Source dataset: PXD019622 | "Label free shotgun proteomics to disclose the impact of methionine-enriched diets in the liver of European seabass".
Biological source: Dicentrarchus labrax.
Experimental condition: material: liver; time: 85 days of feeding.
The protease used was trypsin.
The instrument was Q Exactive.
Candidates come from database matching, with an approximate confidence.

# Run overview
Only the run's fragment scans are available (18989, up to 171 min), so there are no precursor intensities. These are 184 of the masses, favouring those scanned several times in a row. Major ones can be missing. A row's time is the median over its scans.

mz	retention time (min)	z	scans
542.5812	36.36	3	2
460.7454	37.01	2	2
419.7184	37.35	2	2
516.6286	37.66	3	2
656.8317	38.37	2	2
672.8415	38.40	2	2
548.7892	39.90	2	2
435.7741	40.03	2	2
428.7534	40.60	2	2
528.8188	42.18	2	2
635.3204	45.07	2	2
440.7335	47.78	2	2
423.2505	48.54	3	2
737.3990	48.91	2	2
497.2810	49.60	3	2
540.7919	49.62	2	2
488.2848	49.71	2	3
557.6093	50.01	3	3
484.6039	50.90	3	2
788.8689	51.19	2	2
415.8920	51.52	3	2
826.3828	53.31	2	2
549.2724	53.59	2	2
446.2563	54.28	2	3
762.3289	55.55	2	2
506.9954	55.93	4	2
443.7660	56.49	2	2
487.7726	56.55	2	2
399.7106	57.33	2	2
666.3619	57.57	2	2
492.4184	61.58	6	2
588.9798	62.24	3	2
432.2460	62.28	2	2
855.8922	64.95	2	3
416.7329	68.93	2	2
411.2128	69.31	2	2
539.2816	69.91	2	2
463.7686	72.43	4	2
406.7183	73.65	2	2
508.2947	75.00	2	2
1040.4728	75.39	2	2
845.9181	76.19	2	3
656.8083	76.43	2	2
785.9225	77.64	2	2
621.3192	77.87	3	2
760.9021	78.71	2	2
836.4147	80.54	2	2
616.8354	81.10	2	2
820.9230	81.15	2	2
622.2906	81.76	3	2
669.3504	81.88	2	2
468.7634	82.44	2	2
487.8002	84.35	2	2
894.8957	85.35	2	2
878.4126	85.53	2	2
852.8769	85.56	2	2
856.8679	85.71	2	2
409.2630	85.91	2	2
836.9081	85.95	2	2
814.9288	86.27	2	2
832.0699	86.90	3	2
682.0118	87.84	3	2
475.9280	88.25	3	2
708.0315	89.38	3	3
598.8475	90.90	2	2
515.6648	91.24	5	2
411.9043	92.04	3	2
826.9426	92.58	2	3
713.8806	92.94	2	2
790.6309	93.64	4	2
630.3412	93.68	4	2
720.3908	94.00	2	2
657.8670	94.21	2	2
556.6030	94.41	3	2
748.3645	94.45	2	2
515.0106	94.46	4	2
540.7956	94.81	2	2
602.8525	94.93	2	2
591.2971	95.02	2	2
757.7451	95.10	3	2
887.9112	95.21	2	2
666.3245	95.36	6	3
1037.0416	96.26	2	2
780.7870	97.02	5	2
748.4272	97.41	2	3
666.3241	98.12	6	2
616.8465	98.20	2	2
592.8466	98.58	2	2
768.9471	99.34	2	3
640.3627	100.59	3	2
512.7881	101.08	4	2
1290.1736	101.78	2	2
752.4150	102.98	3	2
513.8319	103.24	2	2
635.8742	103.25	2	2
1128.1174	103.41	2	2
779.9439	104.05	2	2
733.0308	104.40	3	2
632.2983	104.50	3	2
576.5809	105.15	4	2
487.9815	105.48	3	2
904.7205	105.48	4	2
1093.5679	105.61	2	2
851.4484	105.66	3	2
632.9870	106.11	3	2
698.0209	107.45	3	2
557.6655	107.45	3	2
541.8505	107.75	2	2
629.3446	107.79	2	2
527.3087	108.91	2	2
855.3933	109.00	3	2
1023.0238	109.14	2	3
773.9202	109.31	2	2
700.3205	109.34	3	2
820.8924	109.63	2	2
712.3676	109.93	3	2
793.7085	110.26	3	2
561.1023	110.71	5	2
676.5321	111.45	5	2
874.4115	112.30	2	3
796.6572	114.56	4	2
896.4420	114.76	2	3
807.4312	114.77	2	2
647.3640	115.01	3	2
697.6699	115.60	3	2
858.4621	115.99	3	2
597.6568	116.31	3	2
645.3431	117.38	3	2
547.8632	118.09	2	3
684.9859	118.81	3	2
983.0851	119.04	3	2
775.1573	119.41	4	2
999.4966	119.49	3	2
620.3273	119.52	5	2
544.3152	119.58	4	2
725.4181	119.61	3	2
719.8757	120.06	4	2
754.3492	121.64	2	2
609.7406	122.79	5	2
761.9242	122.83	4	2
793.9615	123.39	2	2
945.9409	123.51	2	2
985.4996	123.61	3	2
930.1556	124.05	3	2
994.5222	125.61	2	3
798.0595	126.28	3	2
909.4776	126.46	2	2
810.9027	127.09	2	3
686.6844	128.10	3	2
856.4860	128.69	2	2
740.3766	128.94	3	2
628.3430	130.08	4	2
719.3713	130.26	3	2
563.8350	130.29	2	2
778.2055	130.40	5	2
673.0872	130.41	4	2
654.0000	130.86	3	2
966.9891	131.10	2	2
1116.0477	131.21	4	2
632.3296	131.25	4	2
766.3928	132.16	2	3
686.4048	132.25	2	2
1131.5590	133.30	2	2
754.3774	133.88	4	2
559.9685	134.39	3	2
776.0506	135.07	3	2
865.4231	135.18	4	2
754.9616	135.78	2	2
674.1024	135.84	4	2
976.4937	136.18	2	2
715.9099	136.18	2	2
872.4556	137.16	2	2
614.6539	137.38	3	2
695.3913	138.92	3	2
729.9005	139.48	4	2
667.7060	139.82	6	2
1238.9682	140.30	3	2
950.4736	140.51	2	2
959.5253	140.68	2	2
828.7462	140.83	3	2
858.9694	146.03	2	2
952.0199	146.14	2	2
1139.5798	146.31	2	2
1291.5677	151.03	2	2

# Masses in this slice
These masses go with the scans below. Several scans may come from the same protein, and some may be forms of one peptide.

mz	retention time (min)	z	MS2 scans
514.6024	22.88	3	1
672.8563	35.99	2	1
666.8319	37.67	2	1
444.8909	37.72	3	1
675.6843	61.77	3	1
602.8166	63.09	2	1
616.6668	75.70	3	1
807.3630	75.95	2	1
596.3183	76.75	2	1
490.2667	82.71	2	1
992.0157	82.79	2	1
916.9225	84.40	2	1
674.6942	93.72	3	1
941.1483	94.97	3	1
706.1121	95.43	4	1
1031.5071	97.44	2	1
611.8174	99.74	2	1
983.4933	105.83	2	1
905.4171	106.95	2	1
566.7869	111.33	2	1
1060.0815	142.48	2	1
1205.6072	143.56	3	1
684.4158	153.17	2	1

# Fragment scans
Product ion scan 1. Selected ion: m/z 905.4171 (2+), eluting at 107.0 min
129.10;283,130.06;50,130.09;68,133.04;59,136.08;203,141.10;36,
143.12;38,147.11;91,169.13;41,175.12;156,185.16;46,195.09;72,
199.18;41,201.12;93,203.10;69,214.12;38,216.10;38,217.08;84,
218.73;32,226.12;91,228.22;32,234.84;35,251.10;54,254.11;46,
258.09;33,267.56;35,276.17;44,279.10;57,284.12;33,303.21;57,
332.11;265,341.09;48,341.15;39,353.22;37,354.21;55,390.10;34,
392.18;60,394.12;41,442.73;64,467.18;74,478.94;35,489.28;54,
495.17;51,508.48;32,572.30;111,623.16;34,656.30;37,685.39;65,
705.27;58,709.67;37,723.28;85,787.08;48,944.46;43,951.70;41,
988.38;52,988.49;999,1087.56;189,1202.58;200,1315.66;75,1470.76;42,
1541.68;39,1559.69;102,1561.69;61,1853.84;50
Matched peaks: 175.12: y1 | 489.28: y4 | 988.49: y8 | 1087.56: y9 | 1202.58: y10 | 1315.66: y11 | 217.08: b2 | 332.11: b3 | 495.17: b4 | 723.28: b6 | 705.27: b6-H2O | 467.18: a4 | 201.12: internal-TV | 214.12: internal-VN | 251.10: internal-DY-CO | 258.09: internal-PC[Carbamidomethyl] | 279.10: internal-DY | 392.18: internal-DYL | 394.12: internal-DDY | 133.04: immonium C(cam) | 136.08: immonium Y
Top candidate: TDDYLDVPC[Carbamidomethyl]LETVNR (secure)

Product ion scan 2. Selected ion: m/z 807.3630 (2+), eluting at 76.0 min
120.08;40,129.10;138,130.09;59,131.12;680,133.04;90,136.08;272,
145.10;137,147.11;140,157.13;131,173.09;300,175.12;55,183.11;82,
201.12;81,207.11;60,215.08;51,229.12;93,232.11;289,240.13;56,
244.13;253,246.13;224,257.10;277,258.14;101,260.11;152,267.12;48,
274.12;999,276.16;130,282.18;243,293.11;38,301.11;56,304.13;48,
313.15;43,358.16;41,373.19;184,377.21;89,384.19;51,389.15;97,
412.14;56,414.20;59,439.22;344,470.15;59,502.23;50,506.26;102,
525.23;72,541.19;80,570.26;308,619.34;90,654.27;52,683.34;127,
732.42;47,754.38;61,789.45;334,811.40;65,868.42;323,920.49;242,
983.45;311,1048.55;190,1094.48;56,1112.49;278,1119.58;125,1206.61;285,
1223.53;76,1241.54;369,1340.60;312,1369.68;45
Matched peaks: 147.11: y1 | 276.16: y2 | 439.22: y3 | 570.26: y4 | 683.34: y5 | 754.38: y6 | 811.40: y7 | 868.42: y8 | 983.45: y9 | 1112.49: y10 | 1241.54: y11 | 1340.60: y12 | 274.12: b2 | 373.19: b3 | 502.23: b4 | 129.10: y1-H2O | 130.09: y1-NH3 | 258.14: y2-H2O | 1094.48: y10-H2O | 1223.53: y11-H2O | 246.13: a2 | 201.12: internal-VE-CO | 229.12: internal-VE | 232.11: internal-C[Carbamidomethyl]V-CO | 260.11: internal-C[Carbamidomethyl]V | 293.11: internal-YE | 301.11: internal-DGGA | 358.16: internal-VEE | 389.15: internal-C[Carbamidomethyl]VE | 133.04: immonium C(cam) | 136.08: immonium Y
Top candidate: LC[Carbamidomethyl]VEEDGGALMYEK (secure)
Likely also present: TAAYSAQMGLIETTR, charge 2, m/z 806.90; its peaks: 173.09: b2 | 175.12: y1 | 244.13: b3 | 377.21: y3 | 506.26: y4 | 619.34: y5 | 732.42: y6 | 789.45: y7 | 920.49: y8 | 1048.55: y9 | 1119.58: y10 | 1206.61: y11 | 1369.68: y12

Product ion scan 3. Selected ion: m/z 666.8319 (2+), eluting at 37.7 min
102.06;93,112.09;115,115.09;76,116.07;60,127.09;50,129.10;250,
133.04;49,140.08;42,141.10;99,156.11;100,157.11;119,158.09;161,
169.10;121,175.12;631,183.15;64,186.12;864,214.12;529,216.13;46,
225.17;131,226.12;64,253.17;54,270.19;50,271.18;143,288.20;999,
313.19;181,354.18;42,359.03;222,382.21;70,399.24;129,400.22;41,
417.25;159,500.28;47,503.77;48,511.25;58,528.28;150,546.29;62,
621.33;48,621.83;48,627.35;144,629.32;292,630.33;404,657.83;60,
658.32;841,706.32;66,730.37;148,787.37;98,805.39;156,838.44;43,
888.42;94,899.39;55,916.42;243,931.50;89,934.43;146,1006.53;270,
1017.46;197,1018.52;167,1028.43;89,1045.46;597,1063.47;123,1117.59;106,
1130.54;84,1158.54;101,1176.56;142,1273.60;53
Matched peaks: 175.12: y1 | 288.20: y2 | 417.25: y3 | 546.29: y4 | 706.32: y5 | 805.39: y6 | 934.43: y7 | 1063.47: y8 | 1176.56: y9 | 270.19: b2 | 399.24: b3 | 528.28: b4 | 627.35: b5 | 787.37: b6 | 916.42: b7 | 1045.46: b8 | 1158.54: b9 | 157.11: y1-H2O | 158.09: y1-NH3 | 271.18: y2-NH3 | 400.22: y3-NH3 | 253.17: b2-NH3 | 382.21: b3-NH3 | 511.25: b4-NH3 | 899.39: b7-NH3 | 1028.43: b8-NH3 | 500.28: a4 | 888.42: a7 | 1130.54: a9 | 657.83: p-H2O++ | 658.32: p-NH3++ | 102.06: immonium E | 112.09: immonium R-NH3 | 133.04: immonium C(cam)
Top candidate: RLEEVC[Carbamidomethyl]EELR (secure)

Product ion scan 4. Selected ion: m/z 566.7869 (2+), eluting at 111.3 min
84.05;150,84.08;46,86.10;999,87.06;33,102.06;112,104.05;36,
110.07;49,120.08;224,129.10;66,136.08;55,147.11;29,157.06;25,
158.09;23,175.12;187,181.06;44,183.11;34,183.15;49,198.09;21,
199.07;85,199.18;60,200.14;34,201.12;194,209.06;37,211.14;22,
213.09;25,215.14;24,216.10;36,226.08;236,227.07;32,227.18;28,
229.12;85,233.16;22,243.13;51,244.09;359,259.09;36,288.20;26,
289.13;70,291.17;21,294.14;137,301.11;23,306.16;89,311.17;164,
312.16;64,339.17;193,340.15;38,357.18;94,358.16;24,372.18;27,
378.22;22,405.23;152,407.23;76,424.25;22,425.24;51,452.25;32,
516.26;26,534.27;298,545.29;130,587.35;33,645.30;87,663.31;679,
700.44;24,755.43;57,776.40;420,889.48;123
Matched peaks: 175.12: y1 | 306.16: y2 | 405.23: y3 | 534.27: y4 | 663.31: y5 | 776.40: y6 | 889.48: y7 | 244.09: b2 | 357.18: b3 | 158.09: y1-NH3 | 289.13: y2-NH3 | 516.26: y4-H2O | 645.30: y5-H2O | 226.08: b2-H2O | 227.07: b2-NH3 | 339.17: b3-H2O | 340.15: b3-NH3 | 452.25: b4-H2O | 102.06: a1 | 216.10: a2 | 199.18: internal-LL-CO | 201.12: internal-EV-CO | 215.14: internal-LE-CO | 227.18: internal-LL | 229.12: internal-EV | 243.13: internal-LE | 259.09: internal-EE | 358.16: internal-EEV | 372.18: internal-LEE | 84.05: immonium E-H2O | 86.10: immonium L/I | 87.06: immonium N | 104.05: immonium M
Top candidate: ENLLEEVMR (secure)

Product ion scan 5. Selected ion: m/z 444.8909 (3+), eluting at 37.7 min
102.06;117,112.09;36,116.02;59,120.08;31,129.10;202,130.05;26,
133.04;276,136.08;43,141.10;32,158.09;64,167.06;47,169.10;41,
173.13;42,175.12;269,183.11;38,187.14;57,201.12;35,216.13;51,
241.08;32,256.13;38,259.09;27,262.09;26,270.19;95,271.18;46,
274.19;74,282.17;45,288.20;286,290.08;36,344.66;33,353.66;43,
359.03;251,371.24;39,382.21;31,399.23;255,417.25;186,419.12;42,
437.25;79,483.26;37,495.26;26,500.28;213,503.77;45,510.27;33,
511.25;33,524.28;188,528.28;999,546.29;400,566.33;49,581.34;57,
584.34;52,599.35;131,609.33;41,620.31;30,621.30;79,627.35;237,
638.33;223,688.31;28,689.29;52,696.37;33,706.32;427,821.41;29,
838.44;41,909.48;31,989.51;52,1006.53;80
The same neutral mass as scan 3, in a different charge state and at about the same time. The peaks in common include scan 3's b3, b4, b5, y1, y2, y3, y4 and y5.
Matched peaks: 175.12: y1 | 288.20: y2 | 417.25: y3 | 546.29: y4 | 706.32: y5 | 353.66: y5++ | 270.19: b2 | 399.23: b3 | 528.28: b4 | 627.35: b5 | 158.09: y1-NH3 | 271.18: y2-NH3 | 688.31: y5-H2O | 689.29: y5-NH3 | 344.66: y5-H2O++ | 382.21: b3-NH3 | 510.27: b4-H2O | 511.25: b4-NH3 | 256.13: b4-NH3++ | 609.33: b5-H2O | 371.24: a3 | 500.28: a4 | 599.35: a5 | 241.08: internal-EE-H2O | 259.09: internal-EE | 262.09: internal-C[Carbamidomethyl]E-CO | 290.08: internal-C[Carbamidomethyl]E | 419.12: internal-C[Carbamidomethyl]EE | 102.06: immonium E | 112.09: immonium R-NH3 | 133.04: immonium C(cam)
Top candidate: RLEEVC[Carbamidomethyl]EELR (secure)

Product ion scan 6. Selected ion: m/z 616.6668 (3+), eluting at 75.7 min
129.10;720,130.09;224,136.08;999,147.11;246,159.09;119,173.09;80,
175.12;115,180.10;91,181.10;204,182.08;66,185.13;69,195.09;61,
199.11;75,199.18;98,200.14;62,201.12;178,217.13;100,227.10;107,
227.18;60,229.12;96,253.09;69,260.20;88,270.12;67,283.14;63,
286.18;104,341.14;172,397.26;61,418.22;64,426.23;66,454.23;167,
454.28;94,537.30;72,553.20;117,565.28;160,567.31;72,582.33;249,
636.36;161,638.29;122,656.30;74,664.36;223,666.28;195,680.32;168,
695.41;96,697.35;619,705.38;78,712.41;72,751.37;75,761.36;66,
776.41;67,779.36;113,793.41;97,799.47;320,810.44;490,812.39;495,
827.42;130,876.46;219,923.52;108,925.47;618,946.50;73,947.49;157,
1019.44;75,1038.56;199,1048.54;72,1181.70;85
Matched peaks: 147.11: y1 | 260.20: y2 | 397.26: y3 | 454.28: y4 | 582.33: y5 | 812.39: y7 | 925.47: y8 | 1038.56: y9 | 229.12: b2 | 697.35: b6 | 810.44: b7 | 923.52: b8 | 129.10: y1-H2O | 130.09: y1-NH3 | 680.32: b6-NH3 | 793.41: b7-NH3 | 567.31: b10-H2O++ | 201.12: a2 | 341.14: internal-PEN | 454.23: internal-PENI
Top candidate: DLKPENILLDDQGHIK (secure)
Likely also present: RGFGFVYFTDHDAADK, charge 3, m/z 615.96; its peaks: 418.22: b4 | 565.28: b5 | 656.30: y6 | 664.36: b6 | 827.42: b7 | 1019.44: y9

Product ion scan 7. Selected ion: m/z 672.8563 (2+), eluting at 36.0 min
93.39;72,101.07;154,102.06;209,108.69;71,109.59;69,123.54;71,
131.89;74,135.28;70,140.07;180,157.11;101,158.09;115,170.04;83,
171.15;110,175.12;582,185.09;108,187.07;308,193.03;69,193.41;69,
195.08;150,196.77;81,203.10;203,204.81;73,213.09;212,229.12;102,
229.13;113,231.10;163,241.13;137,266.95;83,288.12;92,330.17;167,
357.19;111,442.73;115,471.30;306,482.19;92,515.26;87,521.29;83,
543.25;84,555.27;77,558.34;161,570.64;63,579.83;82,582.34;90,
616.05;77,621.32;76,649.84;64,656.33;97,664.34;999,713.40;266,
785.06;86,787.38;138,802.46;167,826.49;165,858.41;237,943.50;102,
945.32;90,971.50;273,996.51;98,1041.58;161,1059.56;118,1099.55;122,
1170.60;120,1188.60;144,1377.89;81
Matched peaks: 175.12: y1 | 558.34: y5 | 802.46: y7 | 1059.56: y9 | 1188.60: y10 | 543.25: b4 | 787.38: b6 | 858.41: b7 | 971.50: b8 | 1099.55: b9 | 1170.60: b10 | 157.11: y1-H2O | 158.09: y1-NH3 | 229.13: y2-NH3 | 357.19: y3-NH3 | 515.26: a4 | 943.50: a8 | 664.34: p-NH3++ | 101.07: immonium Q | 102.06: immonium E
Top candidate: REQEMIALQAR (secure)

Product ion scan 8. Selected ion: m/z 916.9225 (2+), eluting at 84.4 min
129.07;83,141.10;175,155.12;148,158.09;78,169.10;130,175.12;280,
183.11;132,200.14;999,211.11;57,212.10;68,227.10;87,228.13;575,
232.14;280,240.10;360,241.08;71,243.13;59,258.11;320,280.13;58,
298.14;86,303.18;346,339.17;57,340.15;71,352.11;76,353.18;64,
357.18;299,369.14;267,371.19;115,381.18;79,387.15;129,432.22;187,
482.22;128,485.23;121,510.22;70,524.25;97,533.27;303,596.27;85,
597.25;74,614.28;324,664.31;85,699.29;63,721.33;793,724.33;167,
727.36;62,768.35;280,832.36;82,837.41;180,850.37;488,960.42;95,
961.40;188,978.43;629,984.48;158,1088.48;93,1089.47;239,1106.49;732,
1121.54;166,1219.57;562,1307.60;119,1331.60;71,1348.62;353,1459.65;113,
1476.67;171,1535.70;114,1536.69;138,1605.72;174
Matched peaks: 175.12: y1 | 232.14: y2 | 303.18: y3 | 432.22: y4 | 533.27: y5 | 664.31: y6 | 721.33: y7 | 850.37: y8 | 978.43: y9 | 1106.49: y10 | 1219.57: y11 | 1348.62: y12 | 1476.67: y13 | 1605.72: y14 | 228.13: b2 | 357.18: b3 | 485.23: b4 | 614.28: b5 | 727.36: b6 | 158.09: y1-NH3 | 832.36: y8-H2O | 960.42: y9-H2O | 961.40: y9-NH3 | 1088.48: y10-H2O | 1089.47: y10-NH3 | 1331.60: y12-NH3 | 1459.65: y13-NH3 | 211.11: b2-NH3 | 339.17: b3-H2O | 340.15: b3-NH3 | 596.27: b5-H2O | 597.25: b5-NH3 | 837.41: b7-H2O | 200.14: a2 | 129.07: internal-AG | 240.10: internal-EQ-H2O | 243.13: internal-IE | 258.11: internal-EQ | 353.18: internal-IEQ-H2O | 369.14: internal-EQE-H2O | 371.19: internal-IEQ | 387.15: internal-EQE
Top candidate: NIEQELQQEGMTEAGR (secure)

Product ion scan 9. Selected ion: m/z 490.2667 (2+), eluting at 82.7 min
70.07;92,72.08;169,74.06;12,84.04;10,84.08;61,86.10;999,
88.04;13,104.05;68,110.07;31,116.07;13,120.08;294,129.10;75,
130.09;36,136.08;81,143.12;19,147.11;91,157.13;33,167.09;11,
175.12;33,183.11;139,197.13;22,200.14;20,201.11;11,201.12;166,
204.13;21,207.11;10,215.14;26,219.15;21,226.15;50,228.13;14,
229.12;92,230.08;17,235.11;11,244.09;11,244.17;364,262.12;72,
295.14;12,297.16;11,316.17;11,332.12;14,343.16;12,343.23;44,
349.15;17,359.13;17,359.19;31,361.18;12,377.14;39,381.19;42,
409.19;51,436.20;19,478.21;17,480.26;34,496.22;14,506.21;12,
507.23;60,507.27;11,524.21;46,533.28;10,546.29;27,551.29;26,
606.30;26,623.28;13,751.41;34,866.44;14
Matched peaks: 147.11: y1 | 244.17: y2 | 343.23: y3 | 751.41: y7 | 866.44: y8 | 229.12: b2 | 343.16: b4 | 129.10: y1-H2O | 130.09: y1-NH3 | 226.15: y2-H2O | 201.12: a2 | 197.13: internal-VP | 230.08: internal-DGG | 262.12: internal-GGF | 295.14: internal-FF | 377.14: internal-DGGF | 409.19: internal-GGFF | 70.07: immonium P | 72.08: immonium V | 84.08: immonium K-NH3 | 86.10: immonium L/I | 88.04: immonium D | 120.08: immonium F
Top candidate: LDGGFFVPK (secure)

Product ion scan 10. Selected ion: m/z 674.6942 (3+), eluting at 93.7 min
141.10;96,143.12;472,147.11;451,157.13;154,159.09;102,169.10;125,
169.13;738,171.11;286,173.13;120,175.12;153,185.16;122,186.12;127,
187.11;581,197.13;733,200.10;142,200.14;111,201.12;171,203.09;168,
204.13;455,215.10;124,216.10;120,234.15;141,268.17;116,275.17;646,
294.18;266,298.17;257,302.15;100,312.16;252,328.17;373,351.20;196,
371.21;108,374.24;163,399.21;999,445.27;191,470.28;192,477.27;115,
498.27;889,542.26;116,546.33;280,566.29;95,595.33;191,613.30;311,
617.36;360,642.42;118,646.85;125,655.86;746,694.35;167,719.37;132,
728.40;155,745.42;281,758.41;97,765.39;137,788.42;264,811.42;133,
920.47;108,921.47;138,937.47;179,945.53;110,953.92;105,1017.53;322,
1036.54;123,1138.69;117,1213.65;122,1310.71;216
Matched peaks: 147.11: y1 | 204.13: y2 | 275.17: y3 | 374.24: y4 | 445.27: y5 | 546.33: y6 | 617.36: y7 | 745.42: y8 | 1017.53: y11 | 1213.65: y13 | 1310.71: y14 | 655.86: y14++ | 215.10: b2 | 312.16: b3 | 542.26: b5 | 613.30: b6 | 186.12: y2-H2O | 728.40: y8-NH3 | 646.85: y14-H2O++ | 187.11: a2 | 268.17: internal-AVP | 294.18: internal-VPP | 302.15: internal-VMA | 328.17: internal-PVM | 351.20: internal-PPVG | 399.21: internal-PVMA | 498.27: internal-PVMAV | 566.29: internal-PPVGSQ | 595.33: internal-PVMAVP
Top candidate: DVPVMAVPPVGSQQATAVAGK (secure)

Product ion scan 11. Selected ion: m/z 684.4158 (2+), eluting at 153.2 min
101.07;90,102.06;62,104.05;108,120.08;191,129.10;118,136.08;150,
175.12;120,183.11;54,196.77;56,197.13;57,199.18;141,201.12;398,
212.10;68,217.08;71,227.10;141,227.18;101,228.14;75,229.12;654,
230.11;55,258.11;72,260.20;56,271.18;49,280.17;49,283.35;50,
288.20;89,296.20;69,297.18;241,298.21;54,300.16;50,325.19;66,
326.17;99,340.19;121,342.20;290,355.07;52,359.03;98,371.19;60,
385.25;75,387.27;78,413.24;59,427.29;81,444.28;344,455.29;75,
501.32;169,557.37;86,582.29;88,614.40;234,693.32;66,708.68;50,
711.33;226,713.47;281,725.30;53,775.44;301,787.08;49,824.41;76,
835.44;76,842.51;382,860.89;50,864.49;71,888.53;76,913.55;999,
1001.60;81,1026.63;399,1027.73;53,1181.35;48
Matched peaks: 175.12: y1 | 288.20: y2 | 387.27: y3 | 501.32: y4 | 614.40: y5 | 713.47: y6 | 842.51: y7 | 913.55: y8 | 1026.63: y9 | 229.12: b2 | 342.20: b3 | 455.29: b4 | 271.18: y2-NH3 | 201.12: a2 | 427.29: a4 | 199.18: internal-LL-CO | 227.18: internal-LL | 228.14: internal-LN | 298.21: internal-LLA | 300.16: internal-AEV | 413.24: internal-LAEV | 102.06: immonium E
Top candidate: N[Deamidated]LLLAEVLNVIR (secure)

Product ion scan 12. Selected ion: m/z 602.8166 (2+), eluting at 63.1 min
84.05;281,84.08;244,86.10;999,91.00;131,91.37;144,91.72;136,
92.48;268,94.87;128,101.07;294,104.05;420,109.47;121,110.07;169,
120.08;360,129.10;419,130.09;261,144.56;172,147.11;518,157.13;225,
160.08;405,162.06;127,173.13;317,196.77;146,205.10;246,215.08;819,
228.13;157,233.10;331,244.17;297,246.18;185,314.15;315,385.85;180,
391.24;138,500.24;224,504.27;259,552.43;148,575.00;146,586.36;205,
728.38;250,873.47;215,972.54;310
Matched peaks: 147.11: y1 | 246.18: y2 | 504.27: y4 | 873.47: y7 | 972.54: y8 | 233.10: b2 | 129.10: y1-H2O | 130.09: y1-NH3 | 728.38: y6-NH3 | 215.08: b2-H2O | 314.15: b3-H2O | 205.10: a2 | 228.13: internal-VQ | 500.24: internal-QLEE | 84.05: immonium E-H2O | 84.08: immonium K-NH3 | 86.10: immonium L/I | 101.07: immonium Q | 104.05: immonium M
Top candidate: MTVQQLEEVK (secure)

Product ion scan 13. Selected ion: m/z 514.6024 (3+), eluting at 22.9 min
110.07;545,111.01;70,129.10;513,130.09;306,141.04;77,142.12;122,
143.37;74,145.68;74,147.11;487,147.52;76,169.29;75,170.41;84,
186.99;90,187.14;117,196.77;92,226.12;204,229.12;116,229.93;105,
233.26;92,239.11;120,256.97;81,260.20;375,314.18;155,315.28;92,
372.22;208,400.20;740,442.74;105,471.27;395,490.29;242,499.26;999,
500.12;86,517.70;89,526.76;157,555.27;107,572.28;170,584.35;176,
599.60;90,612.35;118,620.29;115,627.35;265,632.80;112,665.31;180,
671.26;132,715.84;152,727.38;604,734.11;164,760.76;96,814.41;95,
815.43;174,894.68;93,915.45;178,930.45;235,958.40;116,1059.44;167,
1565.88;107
Matched peaks: 147.11: y1 | 260.20: y2 | 490.29: y4 | 627.35: y5 | 314.18: y5++ | 815.43: y7 | 930.45: y8 | 400.20: b4 | 499.26: b5 | 612.35: b6 | 727.38: b7 | 814.41: b8 | 915.45: b9 | 526.76: b10++ | 129.10: y1-H2O | 130.09: y1-NH3 | 632.80: b12-H2O++ | 471.27: a5 | 584.35: a6 | 229.12: internal-EV | 239.11: internal-TH | 110.07: immonium H
Top candidate: RGGEVLDSTHTEIK (secure)

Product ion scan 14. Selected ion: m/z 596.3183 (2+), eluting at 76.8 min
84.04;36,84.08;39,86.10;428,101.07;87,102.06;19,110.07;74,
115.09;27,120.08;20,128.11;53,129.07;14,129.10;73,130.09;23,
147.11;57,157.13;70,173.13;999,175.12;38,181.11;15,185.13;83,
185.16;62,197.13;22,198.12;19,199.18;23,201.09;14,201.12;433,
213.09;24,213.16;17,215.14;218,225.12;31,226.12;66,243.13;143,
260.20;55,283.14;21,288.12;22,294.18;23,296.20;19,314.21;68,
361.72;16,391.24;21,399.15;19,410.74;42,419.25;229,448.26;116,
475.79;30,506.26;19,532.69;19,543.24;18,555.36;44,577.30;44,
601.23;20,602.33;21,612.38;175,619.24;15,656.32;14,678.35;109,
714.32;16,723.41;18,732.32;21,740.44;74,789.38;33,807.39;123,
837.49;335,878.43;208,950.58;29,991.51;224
Matched peaks: 147.11: y1 | 260.20: y2 | 391.24: y3 | 448.26: y4 | 577.30: y5 | 678.35: y6 | 807.39: y7 | 878.43: y8 | 991.51: y9 | 201.12: b2 | 314.21: b3 | 129.10: y1-H2O | 130.09: y1-NH3 | 789.38: y7-H2O | 296.20: b3-H2O | 173.13: a2 | 157.13: internal-LA-CO | 185.13: internal-LA | 185.16: internal-VL-CO | 201.09: internal-AE | 213.16: internal-VL | 288.12: internal-TEG | 84.04: immonium E-H2O | 84.08: immonium K-NH3 | 86.10: immonium L/I | 102.06: immonium E
Top candidate: TVLAETEGMLK (secure)
Likely also present: EILPQGPIAVR, charge 2, m/z 596.86; its peaks: 175.12: y1 | 243.13: b2 | 555.36: y5 | 612.38: y6 | 740.44: y7 | 837.49: y8 | 950.58: y9

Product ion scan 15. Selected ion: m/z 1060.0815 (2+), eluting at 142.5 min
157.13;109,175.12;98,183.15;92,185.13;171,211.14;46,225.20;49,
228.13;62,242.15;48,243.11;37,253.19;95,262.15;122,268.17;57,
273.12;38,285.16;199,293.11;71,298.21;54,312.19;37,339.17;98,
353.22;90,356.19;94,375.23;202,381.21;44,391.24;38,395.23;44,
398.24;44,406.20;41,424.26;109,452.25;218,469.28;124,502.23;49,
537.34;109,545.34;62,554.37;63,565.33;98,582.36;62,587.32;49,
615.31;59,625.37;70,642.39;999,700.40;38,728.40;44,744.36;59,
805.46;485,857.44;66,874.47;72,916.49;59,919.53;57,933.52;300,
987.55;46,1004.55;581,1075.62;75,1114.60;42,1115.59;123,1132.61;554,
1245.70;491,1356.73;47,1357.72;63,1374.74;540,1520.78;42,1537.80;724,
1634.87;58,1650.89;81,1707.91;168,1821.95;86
Matched peaks: 175.12: y1 | 262.15: y2 | 375.23: y3 | 545.34: y5 | 642.39: y6 | 805.46: y7 | 933.52: y8 | 1004.55: y9 | 1132.61: y10 | 1245.70: y11 | 1374.74: y12 | 1537.80: y13 | 1650.89: y14 | 1707.91: y15 | 1821.95: y16 | 185.13: b2 | 298.21: b3 | 469.28: b5 | 582.36: b6 | 874.47: b8 | 987.55: b9 | 625.37: y6-NH3 | 916.49: y8-NH3 | 1114.60: y10-H2O | 1356.73: y12-H2O | 1357.72: y12-NH3 | 1520.78: y13-NH3 | 395.23: b4-NH3 | 452.25: b5-NH3 | 565.33: b6-NH3 | 728.40: b7-NH3 | 857.44: b8-NH3 | 157.13: a2 | 554.37: a6 | 228.13: internal-LN | 242.15: internal-LQ | 268.17: internal-PGI | 285.16: internal-LNG | 293.11: internal-YE | 398.24: internal-LLNG | 406.20: internal-LYE
Top candidate: ALLNGLYELQAQYPGILSR (secure)

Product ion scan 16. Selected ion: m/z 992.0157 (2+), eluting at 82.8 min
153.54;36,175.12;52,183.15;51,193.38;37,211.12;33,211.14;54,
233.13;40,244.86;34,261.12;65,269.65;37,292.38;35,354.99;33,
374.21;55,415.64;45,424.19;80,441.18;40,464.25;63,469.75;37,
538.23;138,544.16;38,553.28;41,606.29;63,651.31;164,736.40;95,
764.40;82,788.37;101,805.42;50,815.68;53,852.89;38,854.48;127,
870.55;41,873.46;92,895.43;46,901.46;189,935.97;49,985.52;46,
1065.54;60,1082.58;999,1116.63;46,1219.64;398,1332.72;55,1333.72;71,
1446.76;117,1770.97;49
Matched peaks: 175.12: y1 | 854.48: y7 | 985.52: y8 | 1082.58: y9 | 1219.64: y10 | 1332.72: y11 | 1446.76: y12 | 805.42: y13++ | 211.14: b2 | 374.21: b3 | 651.31: b5 | 764.40: b6 | 901.46: b7 | 1065.54: y9-NH3 | 183.15: a2 | 736.40: a6 | 873.46: a7 | 233.13: internal-PY-CO | 261.12: internal-PY | 424.19: internal-PYY | 441.18: internal-YYN | 538.23: internal-PYYN | 788.37: internal-PYYNIH | 1333.72: y11 iso1
Top candidate: IPYYNIHPMPVQLNQR (secure)

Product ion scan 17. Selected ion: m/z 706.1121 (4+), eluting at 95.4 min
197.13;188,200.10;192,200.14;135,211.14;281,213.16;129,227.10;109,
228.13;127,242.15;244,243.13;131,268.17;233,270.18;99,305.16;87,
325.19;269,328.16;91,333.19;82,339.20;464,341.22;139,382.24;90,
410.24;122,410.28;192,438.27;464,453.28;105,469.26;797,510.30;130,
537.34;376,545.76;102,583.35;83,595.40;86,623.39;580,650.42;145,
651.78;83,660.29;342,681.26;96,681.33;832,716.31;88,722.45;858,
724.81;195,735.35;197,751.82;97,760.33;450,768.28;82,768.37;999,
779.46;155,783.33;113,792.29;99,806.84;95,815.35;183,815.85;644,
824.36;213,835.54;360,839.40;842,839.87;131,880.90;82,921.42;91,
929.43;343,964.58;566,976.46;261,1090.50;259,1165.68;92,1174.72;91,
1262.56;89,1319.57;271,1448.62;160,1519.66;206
Matched peaks: 469.26: y3 | 681.33: y5 | 768.37: y6 | 839.40: y7 | 976.46: y8 | 1090.50: y9 | 545.76: y9++ | 1262.56: y11 | 1319.57: y12 | 660.29: y12++ | 1448.62: y13 | 724.81: y13++ | 1519.66: y14 | 760.33: y14++ | 824.36: y15++ | 880.90: y16++ | 929.43: y17++ | 382.24: b4 | 453.28: b5 | 510.30: b6 | 623.39: b7 | 722.45: b8 | 835.54: b9 | 964.58: b10 | 1174.72: b12 | 305.16: y2-NH3 | 651.78: y12-NH3++ | 751.82: y14-NH3++ | 815.35: y15-H2O++ | 815.85: y15-NH3++ | 595.40: a7 | 197.13: internal-PV | 200.10: internal-QA | 211.14: internal-PI | 213.16: internal-IV | 227.10: internal-EP | 228.13: internal-VAG | 242.15: internal-IQ | 243.13: internal-IE | 268.17: internal-PVA | 270.18: internal-GIV | 325.19: internal-PVAG | 339.20: internal-PIQ | 341.22: internal-VAGI | 410.24: internal-PIQA | 438.27: internal-PVAGI | 537.34: internal-PVAGIV
Top candidate: GKPVAGIVIEPIQAEGGDNHASPDFFR (secure)

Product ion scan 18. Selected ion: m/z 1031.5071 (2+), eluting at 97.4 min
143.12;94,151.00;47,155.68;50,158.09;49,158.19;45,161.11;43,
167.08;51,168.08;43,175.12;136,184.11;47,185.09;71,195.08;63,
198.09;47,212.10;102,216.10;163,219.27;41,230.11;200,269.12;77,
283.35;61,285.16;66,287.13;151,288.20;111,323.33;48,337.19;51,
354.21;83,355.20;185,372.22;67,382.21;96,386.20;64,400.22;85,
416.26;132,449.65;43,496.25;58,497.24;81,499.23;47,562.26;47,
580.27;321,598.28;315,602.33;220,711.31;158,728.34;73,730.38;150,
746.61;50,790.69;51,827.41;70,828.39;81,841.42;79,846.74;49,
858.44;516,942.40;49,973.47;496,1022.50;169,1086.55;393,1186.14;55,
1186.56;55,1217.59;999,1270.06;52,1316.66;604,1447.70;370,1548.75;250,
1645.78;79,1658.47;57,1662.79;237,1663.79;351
Matched peaks: 175.12: y1 | 288.20: y2 | 416.26: y3 | 602.33: y5 | 730.38: y6 | 858.44: y7 | 973.47: y8 | 1086.55: y9 | 1217.59: y10 | 1316.66: y11 | 1447.70: y12 | 1548.75: y13 | 1662.79: y14 | 230.11: b2 | 287.13: b3 | 400.22: b4 | 158.09: y1-NH3 | 841.42: y7-NH3 | 1645.78: y14-NH3 | 212.10: b2-H2O | 269.12: b3-H2O | 382.21: b4-H2O | 496.25: b5-H2O | 497.24: b5-NH3 | 598.28: b6-NH3 | 728.34: b7-H2O | 827.41: b8-H2O | 828.39: b8-NH3 | 1186.56: b11-H2O | 372.22: a4 | 1022.50: p-H2O++ | 198.09: internal-NT-H2O | 216.10: internal-NT | 285.16: internal-GIN | 386.20: internal-TGIN | 1663.79: y14 iso1
Top candidate: QTGINTMVMLDQQGEQLR (secure)

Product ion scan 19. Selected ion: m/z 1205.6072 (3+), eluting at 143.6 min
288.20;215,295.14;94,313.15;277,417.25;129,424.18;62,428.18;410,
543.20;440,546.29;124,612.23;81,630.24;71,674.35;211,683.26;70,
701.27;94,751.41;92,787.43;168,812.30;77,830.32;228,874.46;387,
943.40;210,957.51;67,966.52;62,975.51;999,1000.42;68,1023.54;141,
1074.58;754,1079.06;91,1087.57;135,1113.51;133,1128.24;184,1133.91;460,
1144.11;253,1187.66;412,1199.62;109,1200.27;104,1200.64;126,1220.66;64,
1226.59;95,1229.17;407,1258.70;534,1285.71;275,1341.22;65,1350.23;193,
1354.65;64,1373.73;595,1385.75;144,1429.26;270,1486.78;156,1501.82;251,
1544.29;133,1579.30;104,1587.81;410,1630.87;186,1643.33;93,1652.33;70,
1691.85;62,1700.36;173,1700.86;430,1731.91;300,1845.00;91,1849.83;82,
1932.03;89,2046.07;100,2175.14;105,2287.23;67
Matched peaks: 288.20: y2 | 417.25: y3 | 546.29: y4 | 674.35: y5 | 787.43: y6 | 874.46: y7 | 975.51: y8 | 1074.58: y9 | 1187.66: y10 | 1258.70: y11 | 1373.73: y12 | 1501.82: y13 | 751.41: y13++ | 1630.87: y14 | 1731.91: y15 | 1845.00: y16 | 1932.03: y17 | 966.52: y17++ | 2046.07: y18 | 1023.54: y18++ | 1087.57: y19++ | 2287.23: y20 | 1144.11: y20++ | 1229.17: y22++ | 1285.71: y23++ | 1350.23: y24++ | 1385.75: y25++ | 1429.26: y26++ | 1486.78: y27++ | 1544.29: y28++ | 1587.81: y29++ | 1700.36: y31++ | 1133.91: y31+++ | 313.15: b3 | 957.51: y8-H2O | 1079.06: y19-NH3++ | 1220.66: y22-NH3++ | 1341.22: y24-H2O++ | 1579.30: y29-NH3++ | 1643.33: y30-NH3++ | 1691.85: y31-NH3++ | 295.14: b3-H2O | 424.18: b4-NH3 | 428.18: internal-PQSD | 543.20: internal-PQSDD | 630.24: internal-PQSDDS | 1700.86: y31++ iso1
Top candidate: NTPQSDDSAELGLLQNSLTEKDALVTSLQEELR (secure)

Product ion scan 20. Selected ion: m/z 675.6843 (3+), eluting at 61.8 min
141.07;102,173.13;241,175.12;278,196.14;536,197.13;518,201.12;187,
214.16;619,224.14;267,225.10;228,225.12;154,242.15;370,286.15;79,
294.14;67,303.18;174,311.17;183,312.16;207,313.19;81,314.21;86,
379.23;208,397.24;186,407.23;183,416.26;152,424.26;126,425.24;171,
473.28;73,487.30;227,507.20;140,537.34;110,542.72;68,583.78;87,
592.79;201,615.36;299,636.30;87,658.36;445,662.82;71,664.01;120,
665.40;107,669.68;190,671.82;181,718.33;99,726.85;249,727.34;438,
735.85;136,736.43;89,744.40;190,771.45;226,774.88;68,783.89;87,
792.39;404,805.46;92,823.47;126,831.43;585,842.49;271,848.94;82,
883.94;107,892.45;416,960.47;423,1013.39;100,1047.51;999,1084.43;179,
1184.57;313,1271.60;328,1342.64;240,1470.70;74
Matched peaks: 175.12: y1 | 303.18: y2 | 416.26: y3 | 487.30: y4 | 615.36: y5 | 744.40: y6 | 831.43: y7 | 960.47: y8 | 1047.51: y9 | 1184.57: y10 | 592.79: y10++ | 1271.60: y11 | 636.30: y11++ | 1342.64: y12 | 671.82: y12++ | 1470.70: y13 | 735.85: y13++ | 792.39: y14++ | 848.94: y15++ | 892.45: y16++ | 242.15: b2 | 286.15: y2-NH3 | 583.78: y10-H2O++ | 662.82: y12-H2O++ | 726.85: y13-H2O++ | 727.34: y13-NH3++ | 883.94: y16-NH3++ | 224.14: b2-H2O | 225.12: b2-NH3 | 311.17: b3-H2O | 312.16: b3-NH3 | 424.26: b4-H2O | 425.24: b4-NH3 | 537.34: b5-H2O | 665.40: b6-H2O | 736.43: b7-H2O | 823.47: b8-H2O | 214.16: a2 | 669.68: p-H2O+++ | 173.13: internal-LS-CO | 201.12: internal-LS | 225.10: internal-SH | 313.19: internal-LQA | 314.21: internal-LSL
Top candidate: QLSLLQASHSESEQALQR (secure)
Likely also present: C[Carbamidomethyl]SHWAEGGAGAVALGQAVQR, charge 3, m/z 675.66; its peaks: 473.28: y4 | 658.36: y6 | 771.45: y7 | 842.49: y8 | 1013.39: b10 | 1084.43: b11

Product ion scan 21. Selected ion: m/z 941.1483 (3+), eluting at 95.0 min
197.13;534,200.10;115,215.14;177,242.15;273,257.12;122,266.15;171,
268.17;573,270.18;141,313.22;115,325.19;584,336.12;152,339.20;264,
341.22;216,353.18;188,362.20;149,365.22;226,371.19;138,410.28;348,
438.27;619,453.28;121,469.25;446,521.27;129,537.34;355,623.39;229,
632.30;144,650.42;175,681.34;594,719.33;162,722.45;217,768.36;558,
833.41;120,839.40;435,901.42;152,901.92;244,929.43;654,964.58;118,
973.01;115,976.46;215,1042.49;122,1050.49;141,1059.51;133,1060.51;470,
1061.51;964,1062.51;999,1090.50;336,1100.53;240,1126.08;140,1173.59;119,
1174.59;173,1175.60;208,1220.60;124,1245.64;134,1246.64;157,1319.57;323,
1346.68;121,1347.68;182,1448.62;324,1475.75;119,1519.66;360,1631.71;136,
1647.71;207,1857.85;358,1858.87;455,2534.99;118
Same neutral mass as scan 17, in a different charge state and at about the same time. Recurring here: that scan's y6, y7, y8, y9, y12, y13, y14 and y17++.
Matched peaks: 469.25: y3 | 681.34: y5 | 768.36: y6 | 839.40: y7 | 976.46: y8 | 1090.50: y9 | 1319.57: y12 | 1448.62: y13 | 1519.66: y14 | 1647.71: y15 | 1857.85: y17 | 929.43: y17++ | 1050.49: y19++ | 1220.60: y23++ | 453.28: b5 | 623.39: b7 | 722.45: b8 | 964.58: b10 | 266.15: b3-NH3 | 365.22: b4-NH3 | 242.15: internal-AGI | 268.17: internal-PVA | 270.18: internal-GIV | 325.19: internal-PVAG | 339.20: internal-PIQ | 341.22: internal-VAGI | 438.27: internal-PVAGI | 537.34: internal-PVAGIV | 1858.87: y17 iso1
Top candidate: GKPVAGIVIEPIQAEGGDNHASPDFFR (secure)

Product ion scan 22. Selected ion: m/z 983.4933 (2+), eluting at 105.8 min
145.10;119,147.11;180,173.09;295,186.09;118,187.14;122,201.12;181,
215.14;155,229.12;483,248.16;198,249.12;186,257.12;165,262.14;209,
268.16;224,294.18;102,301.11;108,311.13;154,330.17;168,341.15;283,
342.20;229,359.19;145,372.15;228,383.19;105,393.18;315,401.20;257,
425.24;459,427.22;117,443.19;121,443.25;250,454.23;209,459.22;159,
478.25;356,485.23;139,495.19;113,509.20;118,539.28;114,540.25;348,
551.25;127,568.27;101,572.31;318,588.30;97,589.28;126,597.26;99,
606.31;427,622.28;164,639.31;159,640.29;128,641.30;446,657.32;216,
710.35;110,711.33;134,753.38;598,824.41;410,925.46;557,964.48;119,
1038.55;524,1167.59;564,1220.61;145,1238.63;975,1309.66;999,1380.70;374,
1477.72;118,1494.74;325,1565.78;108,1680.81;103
Matched peaks: 147.11: y1 | 248.16: y2 | 478.25: y4 | 606.31: y5 | 753.38: y6 | 824.41: y7 | 925.46: y8 | 1038.55: y9 | 1167.59: y10 | 1238.63: y11 | 1309.66: y12 | 1380.70: y13 | 1494.74: y14 | 1565.78: y15 | 1680.81: y16 | 173.09: b2 | 401.20: b4 | 657.32: b7 | 359.19: y3-H2O | 588.30: y5-H2O | 589.28: y5-NH3 | 1220.61: y11-H2O | 1477.72: y14-NH3 | 268.16: b3-H2O | 383.19: b4-H2O | 454.23: b5-H2O | 568.27: b6-H2O | 639.31: b7-H2O | 640.29: b7-NH3 | 710.35: b8-H2O | 711.33: b8-NH3 | 145.10: a2 | 186.09: internal-AN | 187.14: internal-TI-CO | 201.12: internal-ID-CO | 215.14: internal-TI | 229.12: internal-ID | 257.12: internal-ANA | 301.11: internal-DAN | 330.17: internal-TID | 372.15: internal-DANA
Top candidate: ATIDANAAAELTAFQTETK (secure)

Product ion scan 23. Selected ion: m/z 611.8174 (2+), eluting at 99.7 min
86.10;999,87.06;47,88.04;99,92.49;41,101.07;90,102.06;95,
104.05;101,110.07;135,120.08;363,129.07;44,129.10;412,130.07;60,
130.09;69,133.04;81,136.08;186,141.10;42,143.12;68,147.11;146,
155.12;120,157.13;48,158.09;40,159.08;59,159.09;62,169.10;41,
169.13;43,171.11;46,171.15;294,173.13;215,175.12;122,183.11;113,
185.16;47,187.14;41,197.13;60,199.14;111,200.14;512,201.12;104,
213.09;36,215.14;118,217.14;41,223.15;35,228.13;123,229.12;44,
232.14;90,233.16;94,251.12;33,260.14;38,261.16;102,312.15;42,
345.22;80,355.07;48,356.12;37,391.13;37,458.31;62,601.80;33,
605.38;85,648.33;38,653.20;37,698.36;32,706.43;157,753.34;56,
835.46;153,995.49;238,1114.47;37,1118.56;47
Matched peaks: 175.12: y1 | 232.14: y2 | 345.22: y3 | 458.31: y4 | 605.38: y5 | 706.43: y6 | 835.46: y7 | 995.49: y8 | 228.13: b2 | 158.09: y1-NH3 | 87.06: a1 | 200.14: a2 | 143.12: internal-LG-CO | 171.11: internal-LG | 233.16: internal-FL-CO | 261.16: internal-FL | 391.13: internal-C[Carbamidomethyl]ET | 86.10: immonium L/I | 102.06: immonium E | 120.08: immonium F | 133.04: immonium C(cam)
Top candidate: NLC[Carbamidomethyl]ETFLLGR (secure)

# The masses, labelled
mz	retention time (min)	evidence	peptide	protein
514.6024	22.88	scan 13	RGGEVLDSTHTEIK	clpxb
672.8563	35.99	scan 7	REQEMIALQAR	Ribosome binding protein 1a (A0A8C4DB07)
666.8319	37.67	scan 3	RLEEVC[Carbamidomethyl]EELR	Ribosome binding protein 1a (A0A8C4DB07)
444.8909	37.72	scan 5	RLEEVC[Carbamidomethyl]EELR	Ribosome binding protein 1a (A0A8C4DB07)
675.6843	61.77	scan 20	QLSLLQASHSESEQALQR	Ribosome binding protein 1a (A0A8C4DB07)
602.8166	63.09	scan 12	MTVQQLEEVK	PHKG2
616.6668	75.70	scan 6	DLKPENILLDDQGHIK	PHKG2
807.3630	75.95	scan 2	LC[Carbamidomethyl]VEEDGGALMYEK	h6pd
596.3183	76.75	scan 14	TVLAETEGMLK	Ribosome binding protein 1a (A0A8C4DB07)
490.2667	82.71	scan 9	LDGGFFVPK	Sushi domain-containing protein (A0A8C4NRY6)
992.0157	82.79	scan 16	IPYYNIHPMPVQLNQR	h6pd
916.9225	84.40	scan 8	NIEQELQQEGMTEAGR	h6pd
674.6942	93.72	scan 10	DVPVMAVPPVGSQQATAVAGK	Ribosome binding protein 1a (A0A8C4DB07)
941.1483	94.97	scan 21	GKPVAGIVIEPIQAEGGDNHASPDFFR	abat
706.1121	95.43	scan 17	GKPVAGIVIEPIQAEGGDNHASPDFFR	abat
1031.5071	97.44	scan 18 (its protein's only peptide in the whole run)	QTGINTMVMLDQQGEQLR	Synaptosomal-associated protein (A0A8C4D8T7) (rests on one peptide)
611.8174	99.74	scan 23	NLC[Carbamidomethyl]ETFLLGR	a variant or close relative of Nuclear factor 7, brain (A0A8P4KCT1)
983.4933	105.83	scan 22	ATIDANAAAELTAFQTETK	Ribosome binding protein 1a (A0A8C4DB07)
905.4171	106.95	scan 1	TDDYLDVPC[Carbamidomethyl]LETVNR	a variant or close relative of Rab GDP dissociation inhibitor (A0A8C4NUK5)
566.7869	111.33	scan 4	ENLLEEVMR	abat
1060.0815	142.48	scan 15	ALLNGLYELQAQYPGILSR	abat
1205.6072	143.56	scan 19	NTPQSDDSAELGLLQNSLTEKDALVTSLQEELR	Ribosome binding protein 1a (A0A8C4DB07)
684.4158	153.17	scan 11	N[Deamidated]LLLAEVLNVIR	abat

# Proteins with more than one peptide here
- Scans 2, 8 and 16: 3 peptides of GDH/6PGL endoplasmic bifunctional protein (h6pd, A0A8P4G5N0). These scans cover residues 128-143 and 646-675 of its 791 residues.
- Scans 3, 5, 7, 10, 14, 19, 20 and 22: 7 peptides of Ribosome binding protein 1a (A0A8C4DB07). These scans cover residues 314-334, 465-475, 579-606, 767-799, 805-823 and 894-904 of its 1160 residues.
- Scans 4, 11, 15, 17 and 21: 4 peptides of 4-aminobutyrate aminotransferase, mitochondrial (abat, A0A8C4DWR6). These scans cover residues 286-312, 391-402, 404-412 and 416-434 of its 502 residues.
- Scans 6 and 12: 2 peptides of phosphorylase kinase (PHKG2, E6ZGV3). These scans cover residues 62-71 and 153-168 of its 390 residues.